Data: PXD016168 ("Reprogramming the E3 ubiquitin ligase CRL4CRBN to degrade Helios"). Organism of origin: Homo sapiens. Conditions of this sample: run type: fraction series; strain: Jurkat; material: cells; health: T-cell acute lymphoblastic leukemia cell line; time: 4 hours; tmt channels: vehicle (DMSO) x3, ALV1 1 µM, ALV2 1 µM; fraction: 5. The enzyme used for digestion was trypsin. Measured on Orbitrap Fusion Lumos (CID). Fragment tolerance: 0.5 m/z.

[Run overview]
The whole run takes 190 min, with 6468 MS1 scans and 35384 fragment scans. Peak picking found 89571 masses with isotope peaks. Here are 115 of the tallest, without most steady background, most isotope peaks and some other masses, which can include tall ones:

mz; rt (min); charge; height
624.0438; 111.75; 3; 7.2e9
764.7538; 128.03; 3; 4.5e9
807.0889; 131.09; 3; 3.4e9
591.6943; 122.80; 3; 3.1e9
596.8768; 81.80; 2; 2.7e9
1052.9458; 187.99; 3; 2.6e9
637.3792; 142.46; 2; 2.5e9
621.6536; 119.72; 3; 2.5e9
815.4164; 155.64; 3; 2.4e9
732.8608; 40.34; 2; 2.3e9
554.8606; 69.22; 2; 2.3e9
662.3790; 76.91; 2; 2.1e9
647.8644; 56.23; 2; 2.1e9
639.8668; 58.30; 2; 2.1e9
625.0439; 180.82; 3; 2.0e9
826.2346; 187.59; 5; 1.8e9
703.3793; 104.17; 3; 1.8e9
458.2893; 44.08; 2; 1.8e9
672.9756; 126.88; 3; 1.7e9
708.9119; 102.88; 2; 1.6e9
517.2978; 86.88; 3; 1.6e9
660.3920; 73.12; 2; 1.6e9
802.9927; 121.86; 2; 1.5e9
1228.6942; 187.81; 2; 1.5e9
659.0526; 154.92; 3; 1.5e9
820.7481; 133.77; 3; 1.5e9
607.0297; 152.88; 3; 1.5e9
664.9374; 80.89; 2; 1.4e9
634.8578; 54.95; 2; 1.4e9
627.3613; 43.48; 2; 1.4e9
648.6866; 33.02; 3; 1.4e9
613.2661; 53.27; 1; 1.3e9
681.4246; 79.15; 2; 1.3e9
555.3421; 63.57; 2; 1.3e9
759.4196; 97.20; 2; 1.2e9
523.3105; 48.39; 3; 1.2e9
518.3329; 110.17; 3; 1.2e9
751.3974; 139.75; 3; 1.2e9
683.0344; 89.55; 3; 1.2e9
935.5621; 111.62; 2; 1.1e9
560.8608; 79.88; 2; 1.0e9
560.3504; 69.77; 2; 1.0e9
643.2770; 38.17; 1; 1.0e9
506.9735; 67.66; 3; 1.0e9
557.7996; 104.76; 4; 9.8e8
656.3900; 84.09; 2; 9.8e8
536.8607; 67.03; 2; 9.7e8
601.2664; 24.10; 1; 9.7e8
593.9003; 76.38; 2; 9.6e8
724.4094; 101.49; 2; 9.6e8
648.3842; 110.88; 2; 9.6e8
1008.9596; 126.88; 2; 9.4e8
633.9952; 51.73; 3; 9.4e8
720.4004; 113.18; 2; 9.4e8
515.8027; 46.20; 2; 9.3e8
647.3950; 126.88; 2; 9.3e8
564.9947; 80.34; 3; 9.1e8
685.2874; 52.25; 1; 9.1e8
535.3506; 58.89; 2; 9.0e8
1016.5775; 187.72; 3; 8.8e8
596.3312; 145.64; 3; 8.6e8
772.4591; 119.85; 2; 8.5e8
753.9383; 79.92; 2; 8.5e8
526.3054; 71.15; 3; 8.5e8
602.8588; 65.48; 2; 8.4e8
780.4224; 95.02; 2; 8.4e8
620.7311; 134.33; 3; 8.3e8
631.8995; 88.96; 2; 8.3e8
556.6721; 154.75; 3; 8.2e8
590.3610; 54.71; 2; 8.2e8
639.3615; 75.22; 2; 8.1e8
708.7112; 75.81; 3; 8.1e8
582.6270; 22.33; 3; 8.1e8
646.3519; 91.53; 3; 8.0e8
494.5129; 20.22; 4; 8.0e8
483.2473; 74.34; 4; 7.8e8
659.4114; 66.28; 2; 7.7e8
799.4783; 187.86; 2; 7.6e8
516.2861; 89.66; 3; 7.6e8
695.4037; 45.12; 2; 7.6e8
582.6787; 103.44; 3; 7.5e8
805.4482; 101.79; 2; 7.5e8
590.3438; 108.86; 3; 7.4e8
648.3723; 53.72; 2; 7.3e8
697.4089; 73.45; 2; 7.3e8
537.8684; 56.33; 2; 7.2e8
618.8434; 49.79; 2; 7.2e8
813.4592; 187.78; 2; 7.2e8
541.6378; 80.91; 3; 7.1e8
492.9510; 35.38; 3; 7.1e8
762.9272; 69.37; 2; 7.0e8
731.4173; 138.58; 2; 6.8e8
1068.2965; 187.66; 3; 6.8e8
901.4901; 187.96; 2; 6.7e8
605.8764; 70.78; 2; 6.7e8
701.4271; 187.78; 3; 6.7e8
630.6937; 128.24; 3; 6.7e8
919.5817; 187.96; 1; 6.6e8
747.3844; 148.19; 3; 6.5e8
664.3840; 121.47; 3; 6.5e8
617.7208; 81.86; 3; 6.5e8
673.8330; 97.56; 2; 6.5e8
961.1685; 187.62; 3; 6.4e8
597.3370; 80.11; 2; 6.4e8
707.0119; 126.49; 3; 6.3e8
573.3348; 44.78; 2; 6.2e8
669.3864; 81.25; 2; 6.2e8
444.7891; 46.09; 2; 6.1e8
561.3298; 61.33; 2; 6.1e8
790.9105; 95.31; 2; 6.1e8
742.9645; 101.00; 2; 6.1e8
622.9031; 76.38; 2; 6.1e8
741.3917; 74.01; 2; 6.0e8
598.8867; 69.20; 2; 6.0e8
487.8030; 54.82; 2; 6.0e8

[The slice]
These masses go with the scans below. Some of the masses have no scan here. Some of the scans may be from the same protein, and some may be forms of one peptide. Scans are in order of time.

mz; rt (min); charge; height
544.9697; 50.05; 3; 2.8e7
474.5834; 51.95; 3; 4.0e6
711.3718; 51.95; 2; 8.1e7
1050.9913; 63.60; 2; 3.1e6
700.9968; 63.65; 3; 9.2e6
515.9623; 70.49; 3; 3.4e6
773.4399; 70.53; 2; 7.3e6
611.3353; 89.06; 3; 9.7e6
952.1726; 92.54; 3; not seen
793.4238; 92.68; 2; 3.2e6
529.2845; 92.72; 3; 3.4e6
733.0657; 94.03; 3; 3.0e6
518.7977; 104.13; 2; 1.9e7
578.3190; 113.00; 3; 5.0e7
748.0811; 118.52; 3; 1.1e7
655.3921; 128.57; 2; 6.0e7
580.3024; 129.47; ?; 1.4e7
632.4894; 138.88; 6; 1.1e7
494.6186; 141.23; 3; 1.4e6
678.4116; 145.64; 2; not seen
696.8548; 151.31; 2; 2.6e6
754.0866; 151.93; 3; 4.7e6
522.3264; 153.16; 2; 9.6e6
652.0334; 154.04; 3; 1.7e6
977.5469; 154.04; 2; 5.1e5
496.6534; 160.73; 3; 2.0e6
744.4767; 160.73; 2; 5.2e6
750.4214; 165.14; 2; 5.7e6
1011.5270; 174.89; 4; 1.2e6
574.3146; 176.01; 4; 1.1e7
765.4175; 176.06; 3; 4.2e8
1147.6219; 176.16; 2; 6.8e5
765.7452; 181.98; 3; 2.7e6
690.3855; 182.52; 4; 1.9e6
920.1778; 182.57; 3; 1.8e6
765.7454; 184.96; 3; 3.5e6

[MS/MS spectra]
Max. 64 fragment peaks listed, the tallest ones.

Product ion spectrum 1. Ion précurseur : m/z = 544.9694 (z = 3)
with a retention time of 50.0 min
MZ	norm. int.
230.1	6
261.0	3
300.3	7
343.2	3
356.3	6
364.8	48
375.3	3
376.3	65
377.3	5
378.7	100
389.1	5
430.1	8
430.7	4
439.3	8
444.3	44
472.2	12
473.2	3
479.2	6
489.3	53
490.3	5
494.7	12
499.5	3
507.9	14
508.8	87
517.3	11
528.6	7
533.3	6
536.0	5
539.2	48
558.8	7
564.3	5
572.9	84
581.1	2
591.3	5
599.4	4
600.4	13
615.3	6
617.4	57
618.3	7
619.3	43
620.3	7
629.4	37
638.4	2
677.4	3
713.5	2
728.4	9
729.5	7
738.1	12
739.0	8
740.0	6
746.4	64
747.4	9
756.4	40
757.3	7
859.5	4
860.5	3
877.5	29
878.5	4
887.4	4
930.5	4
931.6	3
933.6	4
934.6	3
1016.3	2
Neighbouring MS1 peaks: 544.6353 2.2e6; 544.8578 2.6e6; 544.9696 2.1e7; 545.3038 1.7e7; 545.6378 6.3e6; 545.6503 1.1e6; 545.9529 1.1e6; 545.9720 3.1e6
Annotation:
y_1	376.3
y_1 iso1	377.3
b_4++	378.7
y_5++	439.3
a_2 or b_5++	444.3
b_2	472.2
b_2 iso1	473.2
y_2	489.3
y_2 iso1	490.3
y_6++	507.9
b_6++	508.8
prec-H2O+++	539.2
b_7++	572.9
a_3	591.3
y_3-H2O	599.4
y_3-NH3	600.4
y_3	617.4
y_3 iso1	618.3
b_3	619.3
b_8++	629.4
y_8++	638.4
y_4-H2O or a_4	728.4
y_4	746.4
y_4 iso1	747.4
b_4	756.4
b_4 iso1	757.3
y_5	877.5
y_5 iso1	878.5
b_5	887.4
Likeliest peptide: [+229.1629]-QNFHMEQLK[+229.1629]
Chance of being right: 99%

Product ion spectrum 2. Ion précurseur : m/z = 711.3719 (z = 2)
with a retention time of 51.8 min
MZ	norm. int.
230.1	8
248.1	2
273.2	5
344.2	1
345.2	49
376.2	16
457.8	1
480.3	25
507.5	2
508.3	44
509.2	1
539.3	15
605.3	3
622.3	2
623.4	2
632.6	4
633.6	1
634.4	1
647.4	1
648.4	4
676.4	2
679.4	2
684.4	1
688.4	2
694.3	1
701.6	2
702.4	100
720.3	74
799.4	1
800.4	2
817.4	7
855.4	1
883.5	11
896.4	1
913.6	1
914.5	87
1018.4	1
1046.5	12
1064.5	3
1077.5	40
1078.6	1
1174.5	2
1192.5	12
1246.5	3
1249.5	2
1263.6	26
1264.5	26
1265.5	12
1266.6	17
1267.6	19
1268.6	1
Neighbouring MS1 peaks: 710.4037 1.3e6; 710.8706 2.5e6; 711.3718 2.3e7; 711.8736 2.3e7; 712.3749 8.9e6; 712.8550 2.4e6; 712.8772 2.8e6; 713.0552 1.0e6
Annotation:
b_1	345.2
y_1	376.2
a_2	480.3
b_2	508.3
b_2 iso1	509.2
y_2	539.3
b_3	605.3
b_4	720.3
y_4-NH3	800.4
y_4	817.4
b_5	883.5
y_5	914.5
b_6	1046.5
y_6	1077.5
y_6 iso1	1078.6
Likeliest peptide: [+229.1629]-DYPDYYK[+229.1629]
Chance of being right: 99%

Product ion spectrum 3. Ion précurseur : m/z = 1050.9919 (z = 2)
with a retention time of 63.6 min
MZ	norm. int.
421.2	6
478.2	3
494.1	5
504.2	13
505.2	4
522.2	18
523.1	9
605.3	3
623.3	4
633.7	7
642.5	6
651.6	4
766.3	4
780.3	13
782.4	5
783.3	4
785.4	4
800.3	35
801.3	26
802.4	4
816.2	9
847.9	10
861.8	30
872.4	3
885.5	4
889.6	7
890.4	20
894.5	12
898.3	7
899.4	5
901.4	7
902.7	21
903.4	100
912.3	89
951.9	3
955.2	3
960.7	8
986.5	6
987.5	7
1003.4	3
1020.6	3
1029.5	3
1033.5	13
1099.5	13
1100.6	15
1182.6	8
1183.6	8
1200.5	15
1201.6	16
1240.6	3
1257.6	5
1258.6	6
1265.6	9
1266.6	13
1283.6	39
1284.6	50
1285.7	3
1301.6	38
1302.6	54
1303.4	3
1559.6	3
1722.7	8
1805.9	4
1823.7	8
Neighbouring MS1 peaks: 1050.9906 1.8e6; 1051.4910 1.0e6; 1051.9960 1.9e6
Annotation:
b_12++	780.3
y_6-H2O	782.4
b_5	785.4
y_6	800.3
y_7	901.4
b_14++	912.3
b_7	986.5
b_8	1099.5
b_9-H2O	1182.6
b_9	1200.5
b_10-H2O	1283.6
b_10-NH3	1284.6
b_10-NH3 iso1	1285.7
b_10	1301.6
b_14-NH3	1805.9
Likeliest peptide: [+229.1629]-ETTSHNSLTTPC[+57.0215]YTPY
Chance of being right: 99%

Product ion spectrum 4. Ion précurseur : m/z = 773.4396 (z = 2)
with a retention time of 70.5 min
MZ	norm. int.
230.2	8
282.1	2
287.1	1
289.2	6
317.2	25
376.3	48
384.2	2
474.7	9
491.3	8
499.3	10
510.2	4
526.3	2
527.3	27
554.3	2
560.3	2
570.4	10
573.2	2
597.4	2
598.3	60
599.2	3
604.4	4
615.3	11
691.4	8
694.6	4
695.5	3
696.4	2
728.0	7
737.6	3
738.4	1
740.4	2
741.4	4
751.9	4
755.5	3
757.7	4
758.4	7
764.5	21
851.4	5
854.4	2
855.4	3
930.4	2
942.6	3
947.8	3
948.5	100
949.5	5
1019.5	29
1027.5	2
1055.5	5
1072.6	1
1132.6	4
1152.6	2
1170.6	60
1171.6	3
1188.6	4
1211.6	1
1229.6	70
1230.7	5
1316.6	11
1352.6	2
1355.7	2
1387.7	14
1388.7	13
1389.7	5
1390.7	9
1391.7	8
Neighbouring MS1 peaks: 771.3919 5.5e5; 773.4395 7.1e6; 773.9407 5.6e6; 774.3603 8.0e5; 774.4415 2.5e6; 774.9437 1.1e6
Annotation:
a_1	289.2
b_1	317.2
y_1	376.3
y_6++	474.7
y_2	491.3
a_3	499.3
b_3	527.3
a_4	570.4
b_4	598.3
b_4 iso1	599.2
y_3	604.4
y_9++	615.3
y_4	691.4
prec-H2O++	764.5
y_5	851.4
b_6	855.4
b_7	942.6
y_6	948.5
y_6 iso1	949.5
y_7	1019.5
b_8	1055.5
y_8	1132.6
b_9-H2O	1152.6
b_9	1170.6
b_9 iso1	1171.6
y_9-H2O	1211.6
y_9	1229.6
y_9 iso1	1230.7
Likeliest peptide: [+229.1629]-SPIAPC[+57.0215]SLDK[+229.1629]
Chance of being right: 99%

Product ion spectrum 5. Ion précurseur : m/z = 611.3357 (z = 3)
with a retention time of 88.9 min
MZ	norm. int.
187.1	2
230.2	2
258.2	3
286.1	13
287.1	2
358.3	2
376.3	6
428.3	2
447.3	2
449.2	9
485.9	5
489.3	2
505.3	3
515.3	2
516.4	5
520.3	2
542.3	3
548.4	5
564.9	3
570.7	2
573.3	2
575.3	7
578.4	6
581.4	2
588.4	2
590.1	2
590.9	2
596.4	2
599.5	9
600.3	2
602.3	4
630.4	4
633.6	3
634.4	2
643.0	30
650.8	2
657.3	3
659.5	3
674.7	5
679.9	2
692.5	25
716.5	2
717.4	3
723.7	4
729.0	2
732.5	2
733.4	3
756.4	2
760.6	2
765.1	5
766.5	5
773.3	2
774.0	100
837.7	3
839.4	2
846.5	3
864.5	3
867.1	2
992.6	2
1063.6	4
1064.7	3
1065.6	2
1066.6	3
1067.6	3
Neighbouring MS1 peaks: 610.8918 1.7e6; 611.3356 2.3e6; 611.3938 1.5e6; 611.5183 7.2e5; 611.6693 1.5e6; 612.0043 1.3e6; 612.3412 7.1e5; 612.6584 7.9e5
Annotation:
a_2	258.2
b_2	286.1
y_1	376.3
y_6++	428.3
y_2	447.3
b_3	449.2
y_7++	485.9
b_4	548.4
y_9++	599.5
y_10++	643.0
y_11++	692.5
y_12++	774.0
Likeliest peptide: VWYVSNIDGTHIAK[+229.1629]
Chance of being right: 99%

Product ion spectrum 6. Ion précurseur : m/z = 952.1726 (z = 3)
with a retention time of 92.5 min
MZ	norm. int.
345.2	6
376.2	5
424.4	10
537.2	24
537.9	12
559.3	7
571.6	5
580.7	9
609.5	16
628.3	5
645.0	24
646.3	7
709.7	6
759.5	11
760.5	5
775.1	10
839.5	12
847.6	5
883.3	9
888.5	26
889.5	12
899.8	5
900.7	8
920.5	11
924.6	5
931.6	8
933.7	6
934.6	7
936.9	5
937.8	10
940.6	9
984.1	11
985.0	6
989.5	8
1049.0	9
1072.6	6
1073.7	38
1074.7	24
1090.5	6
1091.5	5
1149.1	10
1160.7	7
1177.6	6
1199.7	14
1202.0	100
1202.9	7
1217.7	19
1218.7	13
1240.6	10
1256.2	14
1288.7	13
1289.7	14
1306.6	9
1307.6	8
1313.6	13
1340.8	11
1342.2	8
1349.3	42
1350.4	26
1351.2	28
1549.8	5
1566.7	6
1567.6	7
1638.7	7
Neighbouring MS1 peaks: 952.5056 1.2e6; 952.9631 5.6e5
Annotation:
b_1	345.2
y_1	376.2
y_3++	424.4
b_3	559.3
y_7++	609.5
b_4-H2O	628.3
y_8++ or b_10-H2O++	645.0
b_4	646.3
b_5	759.5
b_5 iso1	760.5
y_10++ or b_12-H2O++	775.1
y_11++	839.5
y_3	847.6
y_12++	883.3
b_6	888.5
b_6 iso1	889.5
y_13-H2O++	924.6
y_13++	933.7
y_14++	984.1
b_7	989.5
b_8-H2O	1072.6
y_5	1073.7
y_5 iso1	1074.7
b_8	1090.5
b_8 iso1	1091.5
y_6	1160.7
b_9	1177.6
y_7	1217.7
y_7 iso1	1218.7
y_19++	1256.2
y_8 or b_10-H2O	1288.7
b_10	1306.6
b_10 iso1	1307.6
b_12	1566.7
b_12 iso1	1567.6
Likeliest peptide: [+229.1629]-DLTSLETTSEMEAGSPENK[+229.1629]K[+229.1629]
Chance of being right: 99%

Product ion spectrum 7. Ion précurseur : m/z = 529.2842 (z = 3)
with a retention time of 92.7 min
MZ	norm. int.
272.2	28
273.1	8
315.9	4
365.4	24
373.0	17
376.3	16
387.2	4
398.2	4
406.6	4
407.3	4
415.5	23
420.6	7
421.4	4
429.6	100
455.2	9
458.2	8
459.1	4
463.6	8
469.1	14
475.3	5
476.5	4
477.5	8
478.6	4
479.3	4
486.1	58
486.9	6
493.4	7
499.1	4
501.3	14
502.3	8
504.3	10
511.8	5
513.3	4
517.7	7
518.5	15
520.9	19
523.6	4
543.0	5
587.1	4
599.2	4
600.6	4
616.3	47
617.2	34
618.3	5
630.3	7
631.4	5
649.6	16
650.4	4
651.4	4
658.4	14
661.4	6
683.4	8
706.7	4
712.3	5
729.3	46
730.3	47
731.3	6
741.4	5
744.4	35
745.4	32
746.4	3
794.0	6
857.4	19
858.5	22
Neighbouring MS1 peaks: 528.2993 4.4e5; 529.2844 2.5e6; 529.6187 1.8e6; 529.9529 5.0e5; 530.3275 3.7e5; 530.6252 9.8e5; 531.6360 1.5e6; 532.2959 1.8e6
Annotation:
y_2	272.2
y_6++	365.4
y_3	387.2
b_6++	429.6
b_7++	486.1
b_3 or y_4	501.3
y_5-NH3	599.2
y_5	616.3
b_4	630.3
y_6	729.3
b_5	744.4
b_6	857.4
Likeliest peptide: [+229.1629]-GTIENILDNDPR
Chance of being right: 99%

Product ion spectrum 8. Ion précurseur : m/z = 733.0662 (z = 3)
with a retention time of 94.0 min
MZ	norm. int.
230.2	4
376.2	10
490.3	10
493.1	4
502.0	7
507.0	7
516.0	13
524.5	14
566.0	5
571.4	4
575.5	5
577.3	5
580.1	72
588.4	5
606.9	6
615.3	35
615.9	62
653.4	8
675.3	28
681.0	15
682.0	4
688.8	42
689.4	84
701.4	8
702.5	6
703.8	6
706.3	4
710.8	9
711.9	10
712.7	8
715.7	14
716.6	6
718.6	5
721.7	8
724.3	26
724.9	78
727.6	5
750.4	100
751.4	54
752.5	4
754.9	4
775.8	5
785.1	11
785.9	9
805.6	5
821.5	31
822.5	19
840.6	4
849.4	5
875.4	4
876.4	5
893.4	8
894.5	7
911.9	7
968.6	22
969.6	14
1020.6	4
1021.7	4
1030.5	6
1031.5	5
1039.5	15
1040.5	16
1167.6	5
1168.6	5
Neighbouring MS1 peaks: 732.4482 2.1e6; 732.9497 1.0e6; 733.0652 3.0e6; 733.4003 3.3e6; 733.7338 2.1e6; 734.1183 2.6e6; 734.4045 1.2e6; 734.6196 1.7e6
Annotation:
y_1	376.2
y_2	490.3
b_8++	516.0
b_9++	580.1
b_4	588.4
b_10++	615.3
y_3	653.4
b_11++	688.8
b_12-H2O++ or b_12-NH3++	715.7
b_12++	724.3
y_4	750.4
y_4 iso1	751.4
y_5	821.5
y_5 iso1	822.5
b_7-H2O	875.4
b_7	893.4
y_6	968.6
y_6 iso1	969.6
b_8	1030.5
y_7	1039.5
y_8	1167.6
Likeliest peptide: [+229.1629]-TASVFGTHQAFAPYNK[+229.1629]
Chance of being right: 99%

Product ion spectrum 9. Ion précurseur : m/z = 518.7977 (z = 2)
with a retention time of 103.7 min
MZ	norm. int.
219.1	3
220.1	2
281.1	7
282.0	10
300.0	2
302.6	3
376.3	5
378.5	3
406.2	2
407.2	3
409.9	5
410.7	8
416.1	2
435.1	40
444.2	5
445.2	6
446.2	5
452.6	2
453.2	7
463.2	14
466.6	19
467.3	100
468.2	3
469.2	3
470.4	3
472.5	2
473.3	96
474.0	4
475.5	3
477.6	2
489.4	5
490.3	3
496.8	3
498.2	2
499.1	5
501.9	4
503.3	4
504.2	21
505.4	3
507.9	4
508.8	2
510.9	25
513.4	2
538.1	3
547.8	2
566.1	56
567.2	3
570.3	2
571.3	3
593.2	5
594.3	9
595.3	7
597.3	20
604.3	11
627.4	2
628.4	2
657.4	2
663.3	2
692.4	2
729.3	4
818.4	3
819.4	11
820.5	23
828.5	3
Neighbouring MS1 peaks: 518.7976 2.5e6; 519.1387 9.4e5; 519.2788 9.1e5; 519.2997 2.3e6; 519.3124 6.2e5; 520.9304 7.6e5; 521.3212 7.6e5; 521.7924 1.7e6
Annotation: none made
Likeliest peptide: no peptide assigned

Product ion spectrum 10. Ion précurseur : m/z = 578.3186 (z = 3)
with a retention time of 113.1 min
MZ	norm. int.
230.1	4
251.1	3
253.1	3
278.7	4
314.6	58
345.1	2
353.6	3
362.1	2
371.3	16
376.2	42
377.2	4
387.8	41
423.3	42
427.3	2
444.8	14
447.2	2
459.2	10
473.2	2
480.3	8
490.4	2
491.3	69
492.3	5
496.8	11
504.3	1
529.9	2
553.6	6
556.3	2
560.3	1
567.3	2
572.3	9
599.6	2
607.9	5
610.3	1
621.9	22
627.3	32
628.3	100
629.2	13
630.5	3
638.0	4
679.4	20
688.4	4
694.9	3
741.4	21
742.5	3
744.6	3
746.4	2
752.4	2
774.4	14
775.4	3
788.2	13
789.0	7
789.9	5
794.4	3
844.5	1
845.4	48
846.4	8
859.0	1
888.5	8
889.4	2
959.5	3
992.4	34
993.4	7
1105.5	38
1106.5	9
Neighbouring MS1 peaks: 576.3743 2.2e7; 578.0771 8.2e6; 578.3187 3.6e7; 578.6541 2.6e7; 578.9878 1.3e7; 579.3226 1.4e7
Annotation:
b_1	345.1
y_4++	371.3
y_1	376.2
y_1 iso1	377.2
b_5++	387.8
b_6++	423.3
y_5++	444.8
b_2	459.2
y_2-H2O	473.2
y_6++	480.3
y_2	491.3
y_2 iso1	492.3
b_7++	496.8
b_3	556.3
prec-H2O+++	572.3
b_9++	621.9
b_4	627.3
y_3	628.3
y_3 iso1	629.2
y_9++	638.0
b_10++	679.4
y_10++	694.9
y_4	741.4
y_4 iso1	742.5
b_5	774.4
b_5 iso1	775.4
b_6	845.4
b_6 iso1	846.4
y_5	888.5
y_5 iso1	889.4
y_6	959.5
b_7	992.4
b_7 iso1	993.4
b_8	1105.5
Likeliest peptide: [+229.1629]-DNPAFAFLHDK[+229.1629]
Chance of being right: 99%

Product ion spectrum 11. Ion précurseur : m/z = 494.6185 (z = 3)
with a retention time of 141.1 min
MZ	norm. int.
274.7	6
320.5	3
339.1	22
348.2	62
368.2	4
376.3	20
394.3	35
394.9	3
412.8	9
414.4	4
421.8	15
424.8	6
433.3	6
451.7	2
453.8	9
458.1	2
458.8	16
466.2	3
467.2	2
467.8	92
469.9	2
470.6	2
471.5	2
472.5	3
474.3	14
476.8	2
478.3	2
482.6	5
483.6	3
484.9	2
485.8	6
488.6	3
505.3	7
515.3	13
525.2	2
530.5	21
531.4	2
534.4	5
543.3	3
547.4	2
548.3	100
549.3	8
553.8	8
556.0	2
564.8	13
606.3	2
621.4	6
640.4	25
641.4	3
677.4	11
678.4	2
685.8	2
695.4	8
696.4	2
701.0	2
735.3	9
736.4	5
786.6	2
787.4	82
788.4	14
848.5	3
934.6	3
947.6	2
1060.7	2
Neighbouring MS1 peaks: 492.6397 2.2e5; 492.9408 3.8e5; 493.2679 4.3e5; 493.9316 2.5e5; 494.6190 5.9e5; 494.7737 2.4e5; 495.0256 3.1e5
Annotation:
y_3++	274.7
y_4++	348.2
y_1	376.3
b_5++	394.3
b_2	414.4
y_5++	421.8
y_2	433.3
b_6-H2O++	458.8
b_6++	467.8
y_3	548.3
y_3 iso1	549.3
b_8++	553.8
b_4	640.4
b_4 iso1	641.4
y_4	695.4
y_4 iso1	696.4
b_5	787.4
b_5 iso1	788.4
b_6	934.6
Likeliest peptide: [+229.1629]-ALPEFFN[+0.9840]GK[+229.1629]
Chance of being right: 99%

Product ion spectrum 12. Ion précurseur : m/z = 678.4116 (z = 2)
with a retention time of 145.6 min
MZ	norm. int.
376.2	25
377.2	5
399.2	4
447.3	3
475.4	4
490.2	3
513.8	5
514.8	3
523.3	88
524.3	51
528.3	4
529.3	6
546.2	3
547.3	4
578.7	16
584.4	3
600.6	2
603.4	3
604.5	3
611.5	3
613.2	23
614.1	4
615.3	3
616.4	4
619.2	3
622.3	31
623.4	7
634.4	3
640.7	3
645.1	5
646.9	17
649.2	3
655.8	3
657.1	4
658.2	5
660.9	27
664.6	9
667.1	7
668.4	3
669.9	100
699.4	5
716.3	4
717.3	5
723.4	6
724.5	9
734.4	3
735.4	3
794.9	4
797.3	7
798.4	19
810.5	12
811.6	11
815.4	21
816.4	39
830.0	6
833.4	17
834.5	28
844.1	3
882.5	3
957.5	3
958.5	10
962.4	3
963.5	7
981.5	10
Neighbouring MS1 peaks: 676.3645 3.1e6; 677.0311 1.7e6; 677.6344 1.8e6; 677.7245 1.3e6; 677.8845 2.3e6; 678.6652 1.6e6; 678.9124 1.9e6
Annotation:
y_1	376.2
y_1 iso1	377.2
b_4	399.2
y_2	523.3
b_5-H2O	528.3
b_5	546.2
y_3	622.3
y_3 iso1	623.4
b_7-H2O	716.3
y_4	723.4
b_7	734.4
y_5	810.5
b_8-H2O	815.4
b_8	833.4
y_6	957.5
b_9-H2O	962.4
Likeliest peptide: VTVVFSTVFK[+229.1629]
Chance of being right: 99%

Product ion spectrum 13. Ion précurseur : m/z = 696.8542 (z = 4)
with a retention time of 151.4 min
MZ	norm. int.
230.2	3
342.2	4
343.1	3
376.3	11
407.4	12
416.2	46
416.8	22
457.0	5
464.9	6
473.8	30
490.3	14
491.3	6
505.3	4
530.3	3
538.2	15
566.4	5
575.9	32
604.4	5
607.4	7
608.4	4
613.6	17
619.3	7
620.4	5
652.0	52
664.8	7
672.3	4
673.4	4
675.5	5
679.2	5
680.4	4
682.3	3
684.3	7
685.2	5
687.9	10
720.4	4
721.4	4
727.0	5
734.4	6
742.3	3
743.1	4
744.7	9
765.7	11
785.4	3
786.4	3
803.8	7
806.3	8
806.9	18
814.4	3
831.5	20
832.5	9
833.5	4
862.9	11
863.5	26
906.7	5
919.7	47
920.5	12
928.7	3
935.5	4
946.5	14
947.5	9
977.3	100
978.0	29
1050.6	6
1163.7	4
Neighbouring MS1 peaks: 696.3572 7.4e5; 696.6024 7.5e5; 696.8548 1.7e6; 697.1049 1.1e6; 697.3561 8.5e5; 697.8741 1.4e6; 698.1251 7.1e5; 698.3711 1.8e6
Annotation:
y_1	376.3
y_5++	416.2
y_6++	473.8
y_2	490.3
y_2 iso1	491.3
y_7++	530.3
b_12+++	538.2
b_13+++	575.9
b_14+++	613.6
y_3	619.3
b_15+++	652.0
y_4	734.4
b_18+++	765.7
b_12++	806.3
y_5-NH3	814.4
y_5	831.5
y_5 iso1	832.5
b_13++	862.9
b_14++	919.7
y_6	946.5
y_6 iso1	947.5
b_15++	977.3
Likeliest peptide: [+229.1629]-SHSDSLDHDIFQLIDPDENK[+229.1629] selected as M+1
Chance of being right: 99%

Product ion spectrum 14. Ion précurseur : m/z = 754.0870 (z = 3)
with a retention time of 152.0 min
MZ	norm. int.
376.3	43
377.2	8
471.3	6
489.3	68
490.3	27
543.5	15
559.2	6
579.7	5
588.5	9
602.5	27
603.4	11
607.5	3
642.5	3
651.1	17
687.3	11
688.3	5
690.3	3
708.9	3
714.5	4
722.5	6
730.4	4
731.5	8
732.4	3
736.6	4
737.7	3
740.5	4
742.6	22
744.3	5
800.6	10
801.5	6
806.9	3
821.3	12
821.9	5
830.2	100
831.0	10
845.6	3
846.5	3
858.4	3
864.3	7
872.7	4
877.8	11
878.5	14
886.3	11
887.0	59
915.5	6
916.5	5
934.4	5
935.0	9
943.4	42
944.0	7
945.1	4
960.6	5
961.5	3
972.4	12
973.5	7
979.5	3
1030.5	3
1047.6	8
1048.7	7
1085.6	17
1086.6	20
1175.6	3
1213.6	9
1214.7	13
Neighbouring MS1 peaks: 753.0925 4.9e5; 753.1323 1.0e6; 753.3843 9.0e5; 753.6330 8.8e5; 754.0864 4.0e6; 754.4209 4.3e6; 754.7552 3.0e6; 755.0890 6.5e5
Annotation:
y_1	376.3
y_1 iso1	377.2
b_2	471.3
y_2	489.3
y_2 iso1	490.3
b_8++	543.5
y_8++	588.5
y_3	602.5
y_3 iso1	603.4
b_9++	607.5
b_10++	651.1
b_4	687.3
b_4 iso1	688.3
y_4	731.5
y_4 iso1	732.4
b_5	800.6
b_5 iso1	801.5
b_13++	830.2
y_5	845.6
b_6	915.5
b_15++	943.4
y_6	960.6
y_6 iso1	961.5
b_7	972.4
b_7 iso1	973.5
y_7-NH3	1030.5
y_7	1047.6
b_8	1085.6
y_8	1175.6
b_9	1213.6
Likeliest peptide: [+229.1629]-IQSELDGLQSDNEILK[+229.1629]
Chance of being right: 99%

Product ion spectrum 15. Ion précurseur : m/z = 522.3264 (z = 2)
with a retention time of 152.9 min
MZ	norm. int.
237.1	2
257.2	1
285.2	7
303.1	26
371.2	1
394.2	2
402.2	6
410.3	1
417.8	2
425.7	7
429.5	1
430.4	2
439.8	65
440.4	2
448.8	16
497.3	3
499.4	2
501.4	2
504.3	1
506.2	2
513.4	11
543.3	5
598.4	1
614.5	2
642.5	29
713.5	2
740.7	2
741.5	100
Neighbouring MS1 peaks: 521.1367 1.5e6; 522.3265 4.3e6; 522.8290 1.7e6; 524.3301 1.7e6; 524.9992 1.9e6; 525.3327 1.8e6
Annotation:
y_2-H2O	285.2
y_2	303.1
y_3	402.2
b_6++	439.8
prec-H2O++	513.4
b_3	543.3
b_4	642.5
b_5	741.5
Likeliest peptide: [+229.1629]-SLLVVHF
Chance of being right: 99%

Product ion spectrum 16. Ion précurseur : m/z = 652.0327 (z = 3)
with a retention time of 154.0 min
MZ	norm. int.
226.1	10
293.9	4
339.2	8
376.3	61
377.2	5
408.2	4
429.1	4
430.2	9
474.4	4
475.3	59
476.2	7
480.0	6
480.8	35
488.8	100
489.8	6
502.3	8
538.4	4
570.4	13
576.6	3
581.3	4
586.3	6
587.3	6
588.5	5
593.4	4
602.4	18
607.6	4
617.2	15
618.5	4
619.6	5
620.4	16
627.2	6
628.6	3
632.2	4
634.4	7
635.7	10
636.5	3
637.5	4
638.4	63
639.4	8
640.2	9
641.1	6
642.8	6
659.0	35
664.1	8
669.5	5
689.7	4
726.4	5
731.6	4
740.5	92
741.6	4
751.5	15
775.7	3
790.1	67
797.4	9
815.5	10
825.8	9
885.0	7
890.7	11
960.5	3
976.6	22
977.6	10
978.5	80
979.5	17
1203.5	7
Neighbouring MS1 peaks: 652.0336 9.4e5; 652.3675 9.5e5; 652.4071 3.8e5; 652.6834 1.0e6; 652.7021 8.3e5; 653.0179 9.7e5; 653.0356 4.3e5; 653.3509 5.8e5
Annotation:
y_1	376.3
y_1 iso1	377.2
y_2	475.3
y_2 iso1	476.2
b_6-H2O++	480.8
y_6++	488.8
b_7++	538.4
y_7++	570.4
b_8++	602.4
b_3	617.2
y_3-H2O	620.4
y_3	638.4
y_3 iso1	639.4
b_9++	659.0
y_9++	669.5
b_10++	740.5
y_4	751.5
b_11++	790.1
b_5-H2O	797.4
b_5	815.5
b_6-H2O	960.5
y_6	976.6
y_6 iso1	977.6
b_6	978.5
b_6 iso1	979.5
b_8	1203.5
Likeliest peptide: [+229.1629]-SNWPTYPQLYVK[+229.1629]
Chance of being right: 99%

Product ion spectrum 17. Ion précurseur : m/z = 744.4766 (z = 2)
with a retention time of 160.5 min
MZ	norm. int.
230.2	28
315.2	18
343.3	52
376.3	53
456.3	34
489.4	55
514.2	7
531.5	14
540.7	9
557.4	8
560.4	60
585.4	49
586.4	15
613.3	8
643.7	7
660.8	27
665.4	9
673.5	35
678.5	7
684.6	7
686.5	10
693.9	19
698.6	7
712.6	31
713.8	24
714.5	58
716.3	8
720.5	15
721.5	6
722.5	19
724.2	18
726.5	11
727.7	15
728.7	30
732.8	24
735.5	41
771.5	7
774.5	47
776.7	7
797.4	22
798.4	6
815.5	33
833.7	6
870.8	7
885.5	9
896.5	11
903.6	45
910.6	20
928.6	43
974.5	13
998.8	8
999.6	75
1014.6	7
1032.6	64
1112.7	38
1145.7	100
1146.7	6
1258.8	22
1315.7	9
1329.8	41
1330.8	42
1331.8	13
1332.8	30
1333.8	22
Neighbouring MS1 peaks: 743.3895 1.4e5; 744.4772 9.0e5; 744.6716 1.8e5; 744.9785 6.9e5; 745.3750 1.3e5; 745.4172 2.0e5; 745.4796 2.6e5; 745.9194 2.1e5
Annotation:
a_1	315.2
b_1	343.3
y_1	376.3
b_2	456.3
y_2	489.4
a_3	557.4
y_3	560.4
b_3	585.4
b_3 iso1	586.4
y_4	673.5
b_4	714.5
prec-H2O++	735.5
y_5	774.5
b_5-H2O	797.4
b_5-H2O iso1	798.4
b_5	815.5
y_6-H2O	885.5
y_6	903.6
b_6-H2O	910.6
b_6	928.6
b_7	999.6
y_7-H2O	1014.6
y_7	1032.6
b_8	1112.7
y_8	1145.7
y_8 iso1	1146.7
Likeliest peptide: [+229.1629]-IIEETLALK[+229.1629]
Chance of being right: 99%

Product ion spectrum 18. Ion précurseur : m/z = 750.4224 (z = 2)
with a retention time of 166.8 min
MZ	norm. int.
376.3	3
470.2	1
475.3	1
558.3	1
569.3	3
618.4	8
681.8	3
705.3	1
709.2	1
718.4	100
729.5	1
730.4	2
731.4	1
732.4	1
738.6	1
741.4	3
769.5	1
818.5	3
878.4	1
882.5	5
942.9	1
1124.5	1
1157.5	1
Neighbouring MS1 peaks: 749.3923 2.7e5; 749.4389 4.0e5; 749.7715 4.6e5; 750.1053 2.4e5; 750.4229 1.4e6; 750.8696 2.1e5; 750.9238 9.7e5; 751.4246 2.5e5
Annotation:
y_1	376.3
b_3	618.4
prec-H2O++	741.4
b_5	878.4
y_5	882.5
b_7	1124.5
Likeliest peptide: [+229.1629]-LC[+57.0215]DLFM[+15.9949]VK[+229.1629]
Chance of being right: 90%

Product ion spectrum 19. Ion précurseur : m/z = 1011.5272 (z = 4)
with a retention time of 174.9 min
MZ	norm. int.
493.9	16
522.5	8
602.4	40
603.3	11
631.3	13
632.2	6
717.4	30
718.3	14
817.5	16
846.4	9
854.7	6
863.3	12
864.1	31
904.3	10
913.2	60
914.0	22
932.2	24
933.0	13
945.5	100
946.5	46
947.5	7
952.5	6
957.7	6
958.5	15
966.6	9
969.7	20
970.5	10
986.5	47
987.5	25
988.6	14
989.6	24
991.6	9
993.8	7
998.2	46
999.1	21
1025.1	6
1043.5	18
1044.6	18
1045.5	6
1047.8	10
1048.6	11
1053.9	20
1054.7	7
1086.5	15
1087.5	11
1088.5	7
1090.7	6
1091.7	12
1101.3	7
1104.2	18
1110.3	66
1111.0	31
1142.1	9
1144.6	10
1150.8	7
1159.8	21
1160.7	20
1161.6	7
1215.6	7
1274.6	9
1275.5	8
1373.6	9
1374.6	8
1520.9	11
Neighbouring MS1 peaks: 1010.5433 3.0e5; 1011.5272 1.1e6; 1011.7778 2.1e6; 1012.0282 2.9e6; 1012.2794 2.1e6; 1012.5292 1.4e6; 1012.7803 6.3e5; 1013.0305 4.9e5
Annotation:
y_7++	493.9
y_8++	522.5
y_3	602.4
y_3 iso1	603.3
b_4	631.3
b_4 iso1	632.2
y_4	717.4
y_4 iso1	718.3
b_13++	817.5
b_6	846.4
y_16++	913.2
b_7	945.5
b_7 iso1	946.5
y_17++	969.7
y_7	986.5
y_7 iso1	987.5
y_18++	998.2
b_17++	1025.1
y_8	1043.5
y_19++	1047.8
b_18++	1053.9
b_19++	1110.3
y_21++	1142.1
y_9	1144.6
b_20-H2O++	1150.8
b_20++	1159.8
y_10	1215.6
Likeliest peptide: [+229.1629]-NTSVTNVPNMSQMQTSVGIVPTQAIATGPTADPEK[+229.1629]
Chance of being right: 99%

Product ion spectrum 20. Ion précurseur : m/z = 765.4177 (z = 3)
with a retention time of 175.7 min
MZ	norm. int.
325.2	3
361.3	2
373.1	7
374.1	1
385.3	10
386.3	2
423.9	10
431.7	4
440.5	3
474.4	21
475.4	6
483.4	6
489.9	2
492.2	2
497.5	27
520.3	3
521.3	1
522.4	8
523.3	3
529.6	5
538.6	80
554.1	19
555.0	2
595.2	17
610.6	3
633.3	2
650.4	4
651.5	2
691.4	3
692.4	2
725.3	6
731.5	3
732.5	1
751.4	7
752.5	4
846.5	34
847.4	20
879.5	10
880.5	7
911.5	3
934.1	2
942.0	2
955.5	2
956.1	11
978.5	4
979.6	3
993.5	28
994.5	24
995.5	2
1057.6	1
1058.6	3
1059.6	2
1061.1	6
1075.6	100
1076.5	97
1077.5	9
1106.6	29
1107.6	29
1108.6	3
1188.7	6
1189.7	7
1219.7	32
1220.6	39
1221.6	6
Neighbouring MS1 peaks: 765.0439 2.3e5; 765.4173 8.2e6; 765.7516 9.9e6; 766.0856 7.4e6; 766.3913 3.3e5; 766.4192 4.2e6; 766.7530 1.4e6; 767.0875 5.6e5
Annotation:
b_1	361.3
y_3	385.3
y_3 iso1	386.3
b_5++	423.9
y_7++	440.5
b_2	474.4
b_2 iso1	475.4
b_6++	497.5
y_4	522.4
y_4 iso1	523.3
y_9++	538.6
b_7++	554.1
y_10++	595.2
y_5	650.4
y_12++	725.3
b_4	731.5
b_4 iso1	732.5
y_6	751.4
y_6 iso1	752.5
b_5	846.5
b_5 iso1	847.4
y_7	879.5
y_7 iso1	880.5
y_8	978.5
b_6	993.5
y_9-NH3	1058.6
y_9-NH3 iso1	1059.6
y_9	1075.6
b_7	1106.6
y_10	1188.7
b_8	1219.7
Likeliest peptide: [+229.1629]-MIPC[+57.0215]DFLIPVQTQHPIR
Chance of being right: 99%

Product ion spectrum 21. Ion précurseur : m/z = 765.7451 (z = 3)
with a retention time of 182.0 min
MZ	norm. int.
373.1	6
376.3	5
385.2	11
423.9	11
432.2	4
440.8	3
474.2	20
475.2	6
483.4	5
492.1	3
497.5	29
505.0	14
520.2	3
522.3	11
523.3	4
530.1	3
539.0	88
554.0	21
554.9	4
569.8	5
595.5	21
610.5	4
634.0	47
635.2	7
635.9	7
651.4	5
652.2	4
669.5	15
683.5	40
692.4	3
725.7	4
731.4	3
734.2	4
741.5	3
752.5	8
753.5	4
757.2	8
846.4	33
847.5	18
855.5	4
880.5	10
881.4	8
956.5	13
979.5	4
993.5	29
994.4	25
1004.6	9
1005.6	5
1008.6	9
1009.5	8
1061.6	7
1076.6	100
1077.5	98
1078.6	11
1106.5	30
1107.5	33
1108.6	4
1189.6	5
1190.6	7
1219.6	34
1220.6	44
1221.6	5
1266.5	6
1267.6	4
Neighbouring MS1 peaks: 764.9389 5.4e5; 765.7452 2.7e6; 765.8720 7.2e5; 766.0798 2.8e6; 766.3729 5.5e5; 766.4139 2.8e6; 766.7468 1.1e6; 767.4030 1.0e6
Compared with scan 20, this peptide measures about 0.98 Da heavier. The peaks in common include that scan's b_7, b_7++, b_8, y_3, y_4, y_7++, y_9++ and y_10++.
Annotation:
y_3	385.2
b_5++	423.9
y_7++	440.8
b_2	474.2
b_2 iso1	475.2
b_6++	497.5
y_4	522.3
y_4 iso1	523.3
y_9++	539.0
b_7++	554.0
y_10++	595.5
b_8++	610.5
y_5	651.4
b_4	731.4
y_6	752.5
y_6 iso1	753.5
b_5	846.4
b_5 iso1	847.5
y_7	880.5
b_14++	956.5
y_8	979.5
b_6	993.5
b_15++	1004.6
y_9	1076.6
b_7	1106.5
y_10	1189.6
b_8	1219.6
Likeliest peptide: [+229.1629]-MIPC[+57.0215]DFLIPVQTQ[+0.9840]HPIR
Chance of being right: 95%

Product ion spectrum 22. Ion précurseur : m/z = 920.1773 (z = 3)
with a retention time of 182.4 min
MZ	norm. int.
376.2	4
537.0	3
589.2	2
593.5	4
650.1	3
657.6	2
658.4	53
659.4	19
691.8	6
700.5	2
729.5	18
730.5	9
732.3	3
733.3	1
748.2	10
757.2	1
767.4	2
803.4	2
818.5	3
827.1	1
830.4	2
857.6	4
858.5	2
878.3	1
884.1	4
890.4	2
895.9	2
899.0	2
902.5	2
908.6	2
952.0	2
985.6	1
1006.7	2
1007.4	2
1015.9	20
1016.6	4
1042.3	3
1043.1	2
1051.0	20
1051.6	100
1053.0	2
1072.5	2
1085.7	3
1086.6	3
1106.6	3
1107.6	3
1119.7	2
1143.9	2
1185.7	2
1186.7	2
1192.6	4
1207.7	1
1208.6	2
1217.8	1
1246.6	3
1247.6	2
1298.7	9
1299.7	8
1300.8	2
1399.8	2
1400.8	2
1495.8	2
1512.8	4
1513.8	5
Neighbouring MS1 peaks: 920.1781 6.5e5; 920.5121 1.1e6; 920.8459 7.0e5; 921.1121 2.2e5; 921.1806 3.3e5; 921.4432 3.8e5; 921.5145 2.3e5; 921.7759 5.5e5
Annotation:
y_1	376.2
b_10++	650.1
y_4	658.4
y_4 iso1	659.4
b_11++	700.5
y_5	729.5
y_5 iso1	730.5
b_12-H2O++	748.2
b_6	830.4
y_6	857.6
y_6 iso1	858.5
b_16-H2O++	1006.7
b_16++	1015.9
b_17++	1051.0
b_8	1072.5
b_9	1185.7
y_9	1246.6
y_9 iso1	1247.6
b_10	1298.7
b_10 iso1	1299.7
b_11	1399.8
b_11 iso1	1400.8
b_12	1512.8
b_12 iso1	1513.8
Likeliest peptide: [+229.1629]-AVTESINQLITLC[+57.0215]TQQAPGQK[+229.1629]
Chance of being right: 99%

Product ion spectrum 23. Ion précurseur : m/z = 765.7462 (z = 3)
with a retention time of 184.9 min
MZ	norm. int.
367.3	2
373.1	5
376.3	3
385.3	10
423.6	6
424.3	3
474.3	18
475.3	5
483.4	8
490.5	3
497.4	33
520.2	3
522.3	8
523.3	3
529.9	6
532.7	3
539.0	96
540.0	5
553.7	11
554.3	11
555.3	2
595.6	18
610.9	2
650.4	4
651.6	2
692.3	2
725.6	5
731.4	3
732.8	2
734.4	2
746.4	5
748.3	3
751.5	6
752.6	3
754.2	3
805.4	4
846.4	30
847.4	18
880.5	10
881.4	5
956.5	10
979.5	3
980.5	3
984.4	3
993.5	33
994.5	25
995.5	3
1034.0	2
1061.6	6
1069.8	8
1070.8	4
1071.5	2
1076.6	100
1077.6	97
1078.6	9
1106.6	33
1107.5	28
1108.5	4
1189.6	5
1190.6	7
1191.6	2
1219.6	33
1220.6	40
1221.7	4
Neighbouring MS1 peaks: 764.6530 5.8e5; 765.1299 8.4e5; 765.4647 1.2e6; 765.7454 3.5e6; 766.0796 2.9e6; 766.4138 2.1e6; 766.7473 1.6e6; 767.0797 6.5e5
The same precursor as scan 21, but 3 min later. A modification may sit on another residue here, which would move the fragments between the two sites. Shared peaks include that scan's y_3, y_4, y_7, y_8, y_9, y_9++, y_10 and y_10++.
Annotation:
y_3	385.3
b_2	474.3
b_2 iso1	475.3
y_8++	490.5
b_6++	497.4
y_4	522.3
y_4 iso1	523.3
y_9++	539.0
b_7++	553.7
y_10++	595.6
y_5	650.4
y_12++	725.6
b_4	731.4
y_6-NH3	734.4
y_6	751.5
y_6 iso1	752.6
b_5	846.4
b_5 iso1	847.4
y_7	880.5
y_7 iso1	881.4
y_8	979.5
b_6	993.5
b_6 iso1	994.5
y_9	1076.6
b_7	1106.6
b_7 iso1	1107.5
y_10	1189.6
b_8	1219.6
Likeliest peptide: [+229.1629]-MIPC[+57.0215]DFLIPVQ[+0.9840]TQHPIR
Chance of being right: 95%

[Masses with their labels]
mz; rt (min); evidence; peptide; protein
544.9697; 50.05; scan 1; [+229.1629]-QNFHMEQLK[+229.1629]; SMARCC1
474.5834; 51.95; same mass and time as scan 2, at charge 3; [+229.1629]-DYPDYYK[+229.1629]; PBRM1
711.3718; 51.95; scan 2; [+229.1629]-DYPDYYK[+229.1629]; PBRM1
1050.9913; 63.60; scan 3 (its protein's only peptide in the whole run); [+229.1629]-ETTSHNSLTTPC[+57.0215]YTPY; MAPKAPK2 (rests on one peptide)
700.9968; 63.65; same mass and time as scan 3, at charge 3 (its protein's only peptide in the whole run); [+229.1629]-ETTSHNSLTTPC[+57.0215]YTPY; MAPKAPK2 (rests on one peptide)
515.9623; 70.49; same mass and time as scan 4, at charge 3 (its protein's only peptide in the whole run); [+229.1629]-SPIAPC[+57.0215]SLDK[+229.1629]; CDC25B (rests on one peptide)
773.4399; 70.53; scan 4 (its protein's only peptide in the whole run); [+229.1629]-SPIAPC[+57.0215]SLDK[+229.1629]; CDC25B (rests on one peptide)
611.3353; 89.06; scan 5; VWYVSNIDGTHIAK[+229.1629]; GPI
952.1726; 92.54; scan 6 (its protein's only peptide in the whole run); [+229.1629]-DLTSLETTSEMEAGSPENK[+229.1629]K[+229.1629]; TUT7 (rests on one peptide)
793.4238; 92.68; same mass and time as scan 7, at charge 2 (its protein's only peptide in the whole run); [+229.1629]-GTIENILDNDPR; CDC25A (rests on one peptide)
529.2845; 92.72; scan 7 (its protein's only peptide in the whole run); [+229.1629]-GTIENILDNDPR; CDC25A (rests on one peptide)
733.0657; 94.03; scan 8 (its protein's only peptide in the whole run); [+229.1629]-TASVFGTHQAFAPYNK[+229.1629]; DTX2 (rests on one peptide)
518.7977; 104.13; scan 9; unknown; -
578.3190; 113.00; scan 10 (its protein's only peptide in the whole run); [+229.1629]-DNPAFAFLHDK[+229.1629]; SUGP1 (rests on one peptide)
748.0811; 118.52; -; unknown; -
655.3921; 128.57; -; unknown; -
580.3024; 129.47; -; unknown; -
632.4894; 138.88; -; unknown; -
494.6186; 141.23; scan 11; [+229.1629]-ALPEFFN[+0.9840]GK[+229.1629]; SMARCC1 (or a close relative)
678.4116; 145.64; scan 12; VTVVFSTVFK[+229.1629]; ARPC2
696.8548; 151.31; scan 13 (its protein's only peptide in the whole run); [+229.1629]-SHSDSLDHDIFQLIDPDENK[+229.1629] selected as M+1; CDC25A (rests on one peptide)
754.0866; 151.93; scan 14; [+229.1629]-IQSELDGLQSDNEILK[+229.1629]; CEP83
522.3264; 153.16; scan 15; [+229.1629]-SLLVVHF; GLRX3
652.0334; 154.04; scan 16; [+229.1629]-SNWPTYPQLYVK[+229.1629]; GLRX3
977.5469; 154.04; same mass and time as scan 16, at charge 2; [+229.1629]-SNWPTYPQLYVK[+229.1629]; GLRX3
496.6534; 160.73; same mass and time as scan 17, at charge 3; [+229.1629]-IIEETLALK[+229.1629]; ARPC2
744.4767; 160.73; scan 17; [+229.1629]-IIEETLALK[+229.1629]; ARPC2
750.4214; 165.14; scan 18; [+229.1629]-LC[+57.0215]DLFM[+15.9949]VK[+229.1629]; PBRM1
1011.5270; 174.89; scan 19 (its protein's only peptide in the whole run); [+229.1629]-NTSVTNVPNMSQMQTSVGIVPTQAIATGPTADPEK[+229.1629]; CREBBP (rests on one peptide)
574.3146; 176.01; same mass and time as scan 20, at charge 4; [+229.1629]-MIPC[+57.0215]DFLIPVQTQHPIR; GPI
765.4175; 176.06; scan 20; [+229.1629]-MIPC[+57.0215]DFLIPVQTQHPIR; GPI
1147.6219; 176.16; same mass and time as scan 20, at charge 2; [+229.1629]-MIPC[+57.0215]DFLIPVQTQHPIR; GPI
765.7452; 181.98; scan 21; [+229.1629]-MIPC[+57.0215]DFLIPVQTQ[+0.9840]HPIR; GPI
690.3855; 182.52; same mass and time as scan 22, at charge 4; [+229.1629]-AVTESINQLITLC[+57.0215]TQQAPGQK[+229.1629]; TLN2
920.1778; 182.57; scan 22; [+229.1629]-AVTESINQLITLC[+57.0215]TQQAPGQK[+229.1629]; TLN2
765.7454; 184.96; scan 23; [+229.1629]-MIPC[+57.0215]DFLIPVQ[+0.9840]TQHPIR; GPI

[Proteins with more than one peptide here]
- Scans 1 and 11: 2 peptides of SWI/SNF complex subunit SMARCC1 (SMARCC1, Q92922). These scans cover residues 470-478 and 940-948 of its 1105 residues. 1 of the peptides could also come from a close relative.
- Scans 2 and 18: 2 peptides of Protein polybromo-1 (PBRM1, Q86U86). These scans cover residues 542-549 and 554-560 of its 1689 residues.
- Scans 5, 20, 21 and 23: 2 peptides of Glucose-6-phosphate isomerase (GPI, P06744). These scans cover residues 181-194 and 401-417 of its 558 residues.
- Scans 7 and 13: 2 peptides of M-phase inducer phosphatase 1 (CDC25A, P30304). These scans cover residues 122-141 and 324-335 of its 524 residues.
- Scans 12 and 17: 2 peptides of Actin-related protein 2/3 complex subunit 2 (ARPC2, O15144). These scans cover residues 10-18 and 161-170 of its 300 residues.
- Scans 15 and 16: 2 peptides of Glutaredoxin-3 (GLRX3, O76003). These scans cover residues 32-38 and 297-308 of its 335 residues.